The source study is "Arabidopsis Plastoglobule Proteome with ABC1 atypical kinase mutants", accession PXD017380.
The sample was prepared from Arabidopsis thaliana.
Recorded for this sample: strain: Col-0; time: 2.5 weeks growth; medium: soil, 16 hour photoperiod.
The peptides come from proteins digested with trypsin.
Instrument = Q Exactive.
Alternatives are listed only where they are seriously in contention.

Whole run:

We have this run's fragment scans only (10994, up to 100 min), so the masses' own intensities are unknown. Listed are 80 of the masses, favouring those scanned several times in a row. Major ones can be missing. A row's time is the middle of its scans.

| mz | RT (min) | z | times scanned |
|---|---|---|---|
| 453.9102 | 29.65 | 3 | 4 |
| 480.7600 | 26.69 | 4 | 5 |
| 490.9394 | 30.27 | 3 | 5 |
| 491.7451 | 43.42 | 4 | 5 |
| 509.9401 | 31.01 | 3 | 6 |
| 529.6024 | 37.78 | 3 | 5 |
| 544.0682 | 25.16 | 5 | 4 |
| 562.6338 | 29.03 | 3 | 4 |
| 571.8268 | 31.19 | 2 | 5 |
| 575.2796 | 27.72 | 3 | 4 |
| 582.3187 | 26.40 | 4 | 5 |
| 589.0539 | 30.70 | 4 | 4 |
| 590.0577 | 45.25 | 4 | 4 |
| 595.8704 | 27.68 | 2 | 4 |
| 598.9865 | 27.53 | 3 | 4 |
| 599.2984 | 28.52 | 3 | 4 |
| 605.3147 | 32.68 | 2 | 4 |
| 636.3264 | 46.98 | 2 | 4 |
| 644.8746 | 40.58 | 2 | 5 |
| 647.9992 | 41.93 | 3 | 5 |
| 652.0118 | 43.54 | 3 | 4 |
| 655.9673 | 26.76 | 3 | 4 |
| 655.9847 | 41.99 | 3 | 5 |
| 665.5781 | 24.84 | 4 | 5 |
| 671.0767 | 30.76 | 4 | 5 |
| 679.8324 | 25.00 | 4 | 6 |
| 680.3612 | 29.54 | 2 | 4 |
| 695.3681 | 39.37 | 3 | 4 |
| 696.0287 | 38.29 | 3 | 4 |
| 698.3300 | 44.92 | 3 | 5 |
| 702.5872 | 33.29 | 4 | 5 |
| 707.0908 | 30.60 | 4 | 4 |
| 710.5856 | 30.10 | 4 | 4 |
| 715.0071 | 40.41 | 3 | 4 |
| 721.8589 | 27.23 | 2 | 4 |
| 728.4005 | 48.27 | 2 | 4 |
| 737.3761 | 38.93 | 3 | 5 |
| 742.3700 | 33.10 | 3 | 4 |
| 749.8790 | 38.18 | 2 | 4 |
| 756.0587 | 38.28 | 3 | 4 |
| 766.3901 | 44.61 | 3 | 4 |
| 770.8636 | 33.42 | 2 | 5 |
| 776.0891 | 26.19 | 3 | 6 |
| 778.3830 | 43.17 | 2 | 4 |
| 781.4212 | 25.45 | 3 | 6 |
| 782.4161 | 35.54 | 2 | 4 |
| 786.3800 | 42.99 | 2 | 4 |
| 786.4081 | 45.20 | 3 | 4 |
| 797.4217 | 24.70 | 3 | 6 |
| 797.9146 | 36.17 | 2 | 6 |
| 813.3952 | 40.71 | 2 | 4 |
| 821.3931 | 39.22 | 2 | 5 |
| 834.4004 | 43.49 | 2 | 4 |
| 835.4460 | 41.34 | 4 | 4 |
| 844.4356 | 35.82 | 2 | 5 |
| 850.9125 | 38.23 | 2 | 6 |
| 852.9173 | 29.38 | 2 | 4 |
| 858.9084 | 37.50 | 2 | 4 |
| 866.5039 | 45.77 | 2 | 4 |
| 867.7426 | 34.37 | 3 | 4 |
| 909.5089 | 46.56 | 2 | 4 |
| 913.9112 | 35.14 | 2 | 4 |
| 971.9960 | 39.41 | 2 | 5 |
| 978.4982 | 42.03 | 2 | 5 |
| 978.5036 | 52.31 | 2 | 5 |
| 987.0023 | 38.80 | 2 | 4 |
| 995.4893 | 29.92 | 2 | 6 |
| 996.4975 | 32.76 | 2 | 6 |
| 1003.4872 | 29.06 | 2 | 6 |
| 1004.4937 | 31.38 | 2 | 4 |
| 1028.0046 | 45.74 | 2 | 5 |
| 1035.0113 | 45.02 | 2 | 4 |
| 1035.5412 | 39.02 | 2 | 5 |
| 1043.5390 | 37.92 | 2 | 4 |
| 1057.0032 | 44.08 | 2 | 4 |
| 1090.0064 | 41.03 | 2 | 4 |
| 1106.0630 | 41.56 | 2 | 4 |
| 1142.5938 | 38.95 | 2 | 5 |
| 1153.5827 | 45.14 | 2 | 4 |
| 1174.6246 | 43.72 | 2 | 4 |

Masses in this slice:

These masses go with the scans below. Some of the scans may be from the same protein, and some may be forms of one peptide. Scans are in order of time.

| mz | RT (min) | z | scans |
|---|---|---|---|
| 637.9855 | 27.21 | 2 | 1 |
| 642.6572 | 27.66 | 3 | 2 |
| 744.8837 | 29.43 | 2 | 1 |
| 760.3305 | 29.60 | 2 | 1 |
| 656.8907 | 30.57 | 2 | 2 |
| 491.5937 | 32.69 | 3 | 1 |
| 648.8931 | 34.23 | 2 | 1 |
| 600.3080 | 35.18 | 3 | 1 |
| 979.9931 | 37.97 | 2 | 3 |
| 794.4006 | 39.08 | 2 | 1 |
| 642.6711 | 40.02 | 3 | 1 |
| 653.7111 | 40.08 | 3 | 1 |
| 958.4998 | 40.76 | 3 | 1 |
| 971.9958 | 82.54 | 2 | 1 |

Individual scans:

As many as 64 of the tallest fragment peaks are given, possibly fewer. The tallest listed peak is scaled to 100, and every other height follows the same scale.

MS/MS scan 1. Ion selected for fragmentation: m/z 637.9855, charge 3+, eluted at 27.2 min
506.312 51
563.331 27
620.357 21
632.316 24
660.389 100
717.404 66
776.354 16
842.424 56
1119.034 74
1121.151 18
What each peak is: y4 506.312, y5 620.357, y6 717.404, y13²⁺ 842.424, precursor-NH3³⁺ 632.316
Candidate sequences:
1) EVEEC[+57.0215]KKEYPNAFIR: 0.90
Protein: Ribulose bisphosphate carboxylase small subunit 1A, chloroplastic (RBCS-1A, P10795)

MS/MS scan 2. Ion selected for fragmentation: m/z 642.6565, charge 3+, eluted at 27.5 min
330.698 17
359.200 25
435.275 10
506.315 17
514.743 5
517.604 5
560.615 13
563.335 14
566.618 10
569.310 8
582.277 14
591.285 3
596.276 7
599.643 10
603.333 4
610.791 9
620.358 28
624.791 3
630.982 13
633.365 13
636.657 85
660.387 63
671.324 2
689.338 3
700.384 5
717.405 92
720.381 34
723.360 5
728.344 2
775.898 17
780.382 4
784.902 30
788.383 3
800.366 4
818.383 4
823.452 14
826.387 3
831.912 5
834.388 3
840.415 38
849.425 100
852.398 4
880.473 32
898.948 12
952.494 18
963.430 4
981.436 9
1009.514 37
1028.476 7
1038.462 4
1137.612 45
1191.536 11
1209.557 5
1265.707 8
Against scan 1, this peptide measures about 14.01 Da heavier. The peaks in common include scan 1's y4, y5 and y6. Moved by the same mass, divided by the ion's charge: scan 1's y13²⁺ to 849.425.
What each peak is: y3 435.275, y4 506.315, y5 620.358, y6 717.405, y7 880.473, y8 1009.514, y9 1137.612, y9²⁺ 569.310, y10 1265.707, y10²⁺ 633.365, y11²⁺ 720.381, y12²⁺ 784.902, y13²⁺ 849.425, y13³⁺ 566.618, y14²⁺ 898.948, y14³⁺ 599.643, b9 1209.557, y5-NH3 603.333, y6-NH3 700.384, y12-H2O²⁺ 775.898, y13-H2O²⁺ 840.415, b8-H2O 1028.476, b8-H2O²⁺ 514.743, b9-H2O 1191.536, b9-H2O²⁺ 596.276, precursor-H2O³⁺ 636.657
Candidate sequences:
1) EVEEC[+71.0371]KKEYPNAFIR: 0.90
Protein: Ribulose bisphosphate carboxylase small subunit 1A, chloroplastic (RBCS-1A, P10795)

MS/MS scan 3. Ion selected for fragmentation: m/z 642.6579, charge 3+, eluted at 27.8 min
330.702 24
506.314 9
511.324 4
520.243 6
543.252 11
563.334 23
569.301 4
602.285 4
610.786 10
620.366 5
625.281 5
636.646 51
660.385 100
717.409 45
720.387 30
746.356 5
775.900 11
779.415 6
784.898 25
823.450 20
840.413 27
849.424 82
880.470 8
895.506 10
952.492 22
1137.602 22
Against scan 1, this peptide measures about 14.02 Da heavier. Recurring here: scan 1's y4 and y6. Moved by the same mass, divided by the ion's charge: scan 1's y13²⁺ to 849.424.
What each peak is: y4 506.314, y6 717.409, y7 880.470, y9 1137.602, y9²⁺ 569.301, y11²⁺ 720.387, y12²⁺ 784.898, y13²⁺ 849.424, b12²⁺ 746.356, y12-H2O²⁺ 775.900, y13-H2O²⁺ 840.413, precursor-H2O³⁺ 636.646
Candidate sequences:
1) EVEEC[+57.0215]K[+14.0157]KEYPNAFIR: 0.70
2) EVEEC[+57.0215]KKE[+14.0157]YPNAFIR: 0.10
3) EVEE[+14.0157]C[+57.0215]KKEYPNAFIR: 0.05
4) EVEEC[+57.0215]KK[+14.0157]EYPNAFIR: 0.05
Same sequence; the site is what is uncertain.
Protein: Ribulose bisphosphate carboxylase small subunit 1A, chloroplastic (RBCS-1A, P10795)

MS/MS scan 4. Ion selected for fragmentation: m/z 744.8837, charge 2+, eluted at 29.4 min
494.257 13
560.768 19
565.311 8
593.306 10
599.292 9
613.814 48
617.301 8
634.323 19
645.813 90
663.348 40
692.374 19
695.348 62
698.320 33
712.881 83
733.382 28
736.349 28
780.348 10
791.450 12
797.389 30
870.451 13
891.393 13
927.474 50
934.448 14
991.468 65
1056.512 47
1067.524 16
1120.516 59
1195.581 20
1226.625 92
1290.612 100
What each peak is: y5 698.320, y6 797.389, y7 934.448, y8 991.468, y9 1120.516, y10²⁺ 617.301, y11 1290.612, y11²⁺ 645.813, y12²⁺ 695.348, b7 692.374, b8 791.450, b10 1067.524, b11 1195.581, y5-CH4SO 634.323, y7-CH4SO 870.451, y8-CH4SO 927.474, y9-CH4SO 1056.512, y11-CH4SO 1226.625, y11-CH4SO²⁺ 613.814, y12-CH4SO²⁺ 663.348, precursor-CH4SO²⁺ 712.881
Candidate sequences:
1) VVGLEGHVM[+15.9949]EQFK: 0.99
Protein: hypothetical protein (AT9943_LOCUS12109, A0A7G2EQP0)

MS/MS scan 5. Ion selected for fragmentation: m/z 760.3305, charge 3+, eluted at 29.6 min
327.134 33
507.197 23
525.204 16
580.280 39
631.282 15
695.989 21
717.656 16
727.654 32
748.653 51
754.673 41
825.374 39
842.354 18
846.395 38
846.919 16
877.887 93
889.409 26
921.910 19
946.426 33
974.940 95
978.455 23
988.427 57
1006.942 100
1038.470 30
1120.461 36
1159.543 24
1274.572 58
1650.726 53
What each peak is: y6 946.426, y8 1159.543, y8²⁺ 580.280, y9 1274.572, y13²⁺ 877.887, y16²⁺ 1006.942, b5 525.204, b8 842.354, b10 1120.461, y16-CH4SO²⁺ 974.940, b5-H2O 507.197
Candidate sequences:
1) EHGNSPGYYDGRYW[+15.9949]TM[+15.9949]WK: 0.15
2) EHGNSPGYYDGRYWTM[+15.9949]W[+15.9949]K: 0.15
3) EHGNSPGYYDGRYW[+15.9949]TMW[+15.9949]K: 0.05
Same sequence; the site is what is uncertain.
Protein: Ribulose bisphosphate carboxylase small subunit 1A, chloroplastic (RBCS-1A, P10795), if the peptide is right

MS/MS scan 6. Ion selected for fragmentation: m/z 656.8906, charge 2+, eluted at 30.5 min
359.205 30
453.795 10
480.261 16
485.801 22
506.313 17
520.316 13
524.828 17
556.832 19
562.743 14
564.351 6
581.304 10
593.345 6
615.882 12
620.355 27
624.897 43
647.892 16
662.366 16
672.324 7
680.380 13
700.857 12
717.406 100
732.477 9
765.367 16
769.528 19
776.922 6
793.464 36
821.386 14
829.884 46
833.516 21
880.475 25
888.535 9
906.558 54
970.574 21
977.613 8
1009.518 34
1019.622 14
What each peak is: y4 520.316, y6 732.477, y7 833.516, y8 970.574, y8²⁺ 485.801, y10²⁺ 556.832, b5 480.261, b6 581.304, b7 680.380, b8 793.464, b9 906.558, b10 1019.622, y7-CH4SO 769.528, y8-CH4SO²⁺ 453.795, y10-CH4SO²⁺ 524.828, b7-H2O 662.366, b9-H2O 888.535, precursor-H2O²⁺ 647.892
Candidate sequences:
1) SIAAHTVILLM[+15.9949]K: 0.99
Protein: 2-C-methyl-D-erythritol 2,4-cyclodiphosphate synthase, chloroplastic (ISPF, Q9CAK8)

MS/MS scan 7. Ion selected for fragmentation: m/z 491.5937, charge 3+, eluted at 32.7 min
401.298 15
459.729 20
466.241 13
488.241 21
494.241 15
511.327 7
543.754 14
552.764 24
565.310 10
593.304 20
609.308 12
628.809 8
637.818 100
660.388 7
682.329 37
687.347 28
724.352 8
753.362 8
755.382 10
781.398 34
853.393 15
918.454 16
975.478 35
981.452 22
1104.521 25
Relative to scan 4, the neutral mass is about 15.99 Da lighter. Moved by the same mass: scan 4's y5 to 682.329, y6 to 781.398, y7 to 918.454, y8 to 975.478, y9 to 1104.521.
What each peak is: y5 682.329, y6 781.398, y7 918.454, y7²⁺ 459.729, y8 975.478, y8²⁺ 488.241, y9 1104.521, y9²⁺ 552.764, y10²⁺ 609.308, y11²⁺ 637.818, y12²⁺ 687.347, y9-H2O²⁺ 543.754, y11-H2O²⁺ 628.809
Candidate sequences:
1) VVGLEGHVMEQFK: 0.99
Protein: hypothetical protein (AT9943_LOCUS12109, A0A7G2EQP0)

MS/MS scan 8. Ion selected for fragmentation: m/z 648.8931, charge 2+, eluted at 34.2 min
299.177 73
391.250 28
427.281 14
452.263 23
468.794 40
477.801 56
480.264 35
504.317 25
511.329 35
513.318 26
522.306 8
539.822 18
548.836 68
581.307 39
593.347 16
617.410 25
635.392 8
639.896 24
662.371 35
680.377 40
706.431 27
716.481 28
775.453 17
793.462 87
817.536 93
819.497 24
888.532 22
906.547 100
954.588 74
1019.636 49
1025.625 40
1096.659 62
Compared with scan 6, the neutral mass is about 15.99 Da lighter. Recurring here: scan 6's b5, b6, b7, b8, b9 and b10. Moved by the same mass, divided by the ion's charge: scan 6's y4 to 504.317, y6 to 716.481, y7 to 817.536, y8 to 954.588, y8²⁺ to 477.801.
What each peak is: y4 504.317, y5 617.410, y6 716.481, y7 817.536, y8 954.588, y8²⁺ 477.801, y9 1025.625, y9²⁺ 513.318, y10 1096.659, y10²⁺ 548.836, b5 480.264, b6 581.307, b7 680.377, b8 793.462, b9 906.547, b10 1019.636, y8-H2O²⁺ 468.794, y10-H2O²⁺ 539.822, b7-H2O 662.371, b8-H2O 775.453, b9-H2O 888.532, a5 452.263, precursor-H2O²⁺ 639.896
Candidate sequences:
1) SIAAHTVILLMK: 0.99
Protein: 2-C-methyl-D-erythritol 2,4-cyclodiphosphate synthase, chloroplastic (ISPF, Q9CAK8)

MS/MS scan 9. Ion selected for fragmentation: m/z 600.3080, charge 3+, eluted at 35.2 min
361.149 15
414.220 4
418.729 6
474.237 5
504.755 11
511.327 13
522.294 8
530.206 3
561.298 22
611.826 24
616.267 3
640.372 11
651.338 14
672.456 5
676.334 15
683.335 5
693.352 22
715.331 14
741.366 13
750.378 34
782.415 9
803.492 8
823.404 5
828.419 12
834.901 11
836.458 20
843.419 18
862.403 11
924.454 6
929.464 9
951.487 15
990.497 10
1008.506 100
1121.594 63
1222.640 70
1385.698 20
What each peak is: y4 522.294, y5 651.338, y7 836.458, y7²⁺ 418.729, y8 951.487, y9 1008.506, y9²⁺ 504.755, y10 1121.594, y10²⁺ 561.298, y11 1222.640, y11²⁺ 611.826, y12 1385.698, y12²⁺ 693.352, y13²⁺ 750.378, y14²⁺ 843.419, b3 414.220, y9-H2O 990.497, y13-H2O²⁺ 741.366, y14-NH3²⁺ 834.901
Candidate sequences:
1) IWNYTLGDGKEEVFK: 0.99
Protein: hypothetical protein (AT9943_LOCUS12109, A0A7G2EQP0)

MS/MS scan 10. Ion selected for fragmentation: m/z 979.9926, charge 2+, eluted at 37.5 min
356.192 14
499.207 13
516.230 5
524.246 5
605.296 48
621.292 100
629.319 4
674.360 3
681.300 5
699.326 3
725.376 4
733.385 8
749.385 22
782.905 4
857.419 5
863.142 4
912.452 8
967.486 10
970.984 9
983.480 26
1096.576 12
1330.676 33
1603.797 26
What each peak is: y5 524.246, y6 621.292, y7 749.385, y8 912.452, y9 983.480, y10 1096.576, y12 1330.676, y14 1603.797, b3 356.192, b4 516.230, b5 629.319, y15-H2O²⁺ 857.419, b4-NH3 499.207, b6-NH3 699.326, precursor-H2O²⁺ 970.984
Candidate sequences:
1) QVQC[+57.0215]ISFIAYKPP[+15.9949]SFTG: 0.50
2) QVQC[+57.0215]ISFIAYKP[+15.9949]PSFTG: 0.20
Same sequence; the site is what is uncertain.
Protein: Ribulose bisphosphate carboxylase small subunit 1A, chloroplastic (RBCS-1A, P10795), if the peptide is right

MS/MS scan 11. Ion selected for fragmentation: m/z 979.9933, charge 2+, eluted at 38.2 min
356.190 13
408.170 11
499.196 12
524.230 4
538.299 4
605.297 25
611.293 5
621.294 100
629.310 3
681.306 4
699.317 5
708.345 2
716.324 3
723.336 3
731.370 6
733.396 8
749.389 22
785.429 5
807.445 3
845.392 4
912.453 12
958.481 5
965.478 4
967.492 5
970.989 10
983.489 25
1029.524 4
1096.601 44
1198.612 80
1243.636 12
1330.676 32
What each peak is: y5 524.230, y6 621.294, y7 749.389, y8 912.453, y9 983.489, y11 1243.636, y12 1330.676, b3 356.190, b5 629.310, y7-H2O 731.370, y9-H2O 965.478, b4-NH3 499.196, b5-H2O 611.293, b6-NH3 699.317, b7-H2O 845.392, b8-H2O 958.481, b9-H2O 1029.524, precursor-H2O²⁺ 970.989
Candidate sequences:
1) QVQC[+57.0215]ISFIAYKPP[+15.9949]SFTG: 0.45
2) QVQC[+57.0215]ISFIAYKP[+15.9949]PSFTG: 0.25
Same sequence; the site is what is uncertain.
Protein: Ribulose bisphosphate carboxylase small subunit 1A, chloroplastic (RBCS-1A, P10795), if the peptide is right

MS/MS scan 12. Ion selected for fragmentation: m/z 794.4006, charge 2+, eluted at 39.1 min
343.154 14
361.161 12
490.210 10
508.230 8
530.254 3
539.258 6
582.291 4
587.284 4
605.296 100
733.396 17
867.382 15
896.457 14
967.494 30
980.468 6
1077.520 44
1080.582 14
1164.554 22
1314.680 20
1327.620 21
What each peak is: y6 605.296, y7 733.396, y8 896.457, y9 967.494, y10 1080.582, y12 1314.680, b3 361.161, b4 508.230, y6-H2O 587.284, b4-H2O 490.210
Candidate sequences:
1) C[+57.0215]ISFIAYKPPSFTG: 0.99
Protein: Ribulose bisphosphate carboxylase small subunit 1A, chloroplastic (RBCS-1A, P10795)

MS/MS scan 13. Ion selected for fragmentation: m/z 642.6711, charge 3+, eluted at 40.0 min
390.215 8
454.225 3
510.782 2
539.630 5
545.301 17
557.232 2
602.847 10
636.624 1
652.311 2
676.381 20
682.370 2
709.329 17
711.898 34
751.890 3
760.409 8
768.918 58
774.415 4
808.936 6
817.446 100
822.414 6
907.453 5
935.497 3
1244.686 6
What each peak is: y3 390.215, y5 652.311, y6 709.329, y7 822.414, y8 935.497, y10²⁺ 602.847, y11²⁺ 676.381, y12²⁺ 711.898, y13²⁺ 768.918, y14²⁺ 817.446, y14³⁺ 545.301, y13-NH3²⁺ 760.409, y14-NH3²⁺ 808.936, b5-H2O 557.232
Candidate sequences:
1) EYPNAFIRIIGFDNTR: 0.99
Protein: Ribulose bisphosphate carboxylase small subunit 1A, chloroplastic (RBCS-1A, P10795)

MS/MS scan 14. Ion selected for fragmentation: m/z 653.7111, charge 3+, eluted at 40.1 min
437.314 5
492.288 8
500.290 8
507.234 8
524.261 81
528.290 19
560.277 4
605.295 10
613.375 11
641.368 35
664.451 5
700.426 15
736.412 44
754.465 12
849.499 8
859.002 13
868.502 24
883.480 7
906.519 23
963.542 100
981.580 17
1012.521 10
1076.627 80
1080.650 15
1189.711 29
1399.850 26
What each peak is: y4 524.261, y6 736.412, y7 849.499, y8 906.519, y9 963.542, y10 1076.627, y11 1189.711, y13 1399.850, y13²⁺ 700.426, y16²⁺ 859.002, b5 560.277, y4-NH3 507.234, internal PLII 437.314, internal PGYPLI 641.368
Candidate sequences:
1) LEPGYPLIIGGIVIPHDR: 0.99
Protein: 2-C-methyl-D-erythritol 2,4-cyclodiphosphate synthase, chloroplastic (ISPF, Q9CAK8)

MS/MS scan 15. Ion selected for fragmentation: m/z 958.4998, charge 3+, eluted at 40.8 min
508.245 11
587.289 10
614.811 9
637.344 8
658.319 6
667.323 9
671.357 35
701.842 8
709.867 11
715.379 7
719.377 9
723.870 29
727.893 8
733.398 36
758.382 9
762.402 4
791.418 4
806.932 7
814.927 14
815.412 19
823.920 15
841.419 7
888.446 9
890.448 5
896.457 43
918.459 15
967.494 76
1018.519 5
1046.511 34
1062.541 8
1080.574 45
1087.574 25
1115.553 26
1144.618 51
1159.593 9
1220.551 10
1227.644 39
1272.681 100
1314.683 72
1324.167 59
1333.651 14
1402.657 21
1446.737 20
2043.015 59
What each peak is: y5 508.245, y7 733.398, y8 896.457, y9 967.494, y10 1080.574, y11 1227.644, y12 1314.683, y23²⁺ 1324.167, b10 1144.618, b11 1272.681, b12 1446.737, b12²⁺ 723.870, b14²⁺ 823.920, y6-H2O 587.289, y7-H2O 715.379, b14-H2O²⁺ 814.927, b14-NH3²⁺ 815.412, b15-H2O²⁺ 888.446, b18-NH3²⁺ 1062.541
Candidate sequences:
1) IIGFDNTRQVQC[+71.0371]ISFIAYKPPSFTG: 0.40
Protein: Ribulose bisphosphate carboxylase small subunit 1A, chloroplastic (RBCS-1A, P10795), if the peptide is right

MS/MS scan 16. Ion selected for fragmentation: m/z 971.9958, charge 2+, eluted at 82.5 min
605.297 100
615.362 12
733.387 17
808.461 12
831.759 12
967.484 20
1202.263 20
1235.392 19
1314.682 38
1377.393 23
Compared with scan 12, this peptide measures about 355.19 Da heavier. Recurring here: that scan's y6, y7, y9 and y12.
What each peak is: y6 605.297, y7 733.387, y9 967.484, y12 1314.682
Candidate sequences:
1) QVQC[+57.0215]ISFIAYKPPSFTG: 0.90
Protein: Ribulose bisphosphate carboxylase small subunit 1A, chloroplastic (RBCS-1A, P10795)

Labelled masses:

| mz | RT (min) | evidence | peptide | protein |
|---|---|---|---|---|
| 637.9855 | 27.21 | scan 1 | EVEEC[+57.0215]KKEYPNAFIR | RBCS-1A |
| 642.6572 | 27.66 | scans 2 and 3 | EVEEC[+71.0371]KKEYPNAFIR | RBCS-1A |
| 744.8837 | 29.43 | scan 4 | VVGLEGHVM[+15.9949]EQFK | hypothetical protein (A0A7G2EQP0) |
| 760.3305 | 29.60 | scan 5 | EHGNSPGYYDGRYW[+15.9949]TM[+15.9949]WK (only a guess) | RBCS-1A, if the peptide is right |
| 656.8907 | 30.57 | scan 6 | SIAAHTVILLM[+15.9949]K | ISPF |
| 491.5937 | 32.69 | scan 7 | VVGLEGHVMEQFK | hypothetical protein (A0A7G2EQP0) |
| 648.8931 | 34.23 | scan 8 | SIAAHTVILLMK | ISPF |
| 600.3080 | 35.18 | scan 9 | IWNYTLGDGKEEVFK | hypothetical protein (A0A7G2EQP0) |
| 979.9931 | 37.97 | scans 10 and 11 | QVQC[+57.0215]ISFIAYKPP[+15.9949]SFTG (only a guess) | RBCS-1A, if the peptide is right |
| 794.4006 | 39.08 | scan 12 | C[+57.0215]ISFIAYKPPSFTG | RBCS-1A |
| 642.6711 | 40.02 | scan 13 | EYPNAFIRIIGFDNTR | RBCS-1A |
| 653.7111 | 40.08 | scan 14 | LEPGYPLIIGGIVIPHDR | ISPF |
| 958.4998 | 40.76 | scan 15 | IIGFDNTRQVQC[+71.0371]ISFIAYKPPSFTG (only a guess) | RBCS-1A, if the peptide is right |
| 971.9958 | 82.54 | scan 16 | QVQC[+57.0215]ISFIAYKPPSFTG | RBCS-1A |

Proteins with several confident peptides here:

- Scans 1, 2, 3, 12, 13 and 16: 4 peptides of Ribulose bisphosphate carboxylase small subunit 1A, chloroplastic (RBCS-1A, P10795). These scans cover residues 141-180 of its 180 residues. Scans 5, 10, 11 and 15 may belong here too.
- Scans 4, 7 and 9: 2 peptides of hypothetical protein (AT9943_LOCUS12109, A0A7G2EQP0). These scans cover residues 57-71 and 85-97 of its 226 residues.
- Scans 6, 8 and 14: 2 peptides of 2-C-methyl-D-erythritol 2,4-cyclodiphosphate synthase, chloroplastic (ISPF, Q9CAK8). These scans cover residues 86-103 and 219-230 of its 231 residues.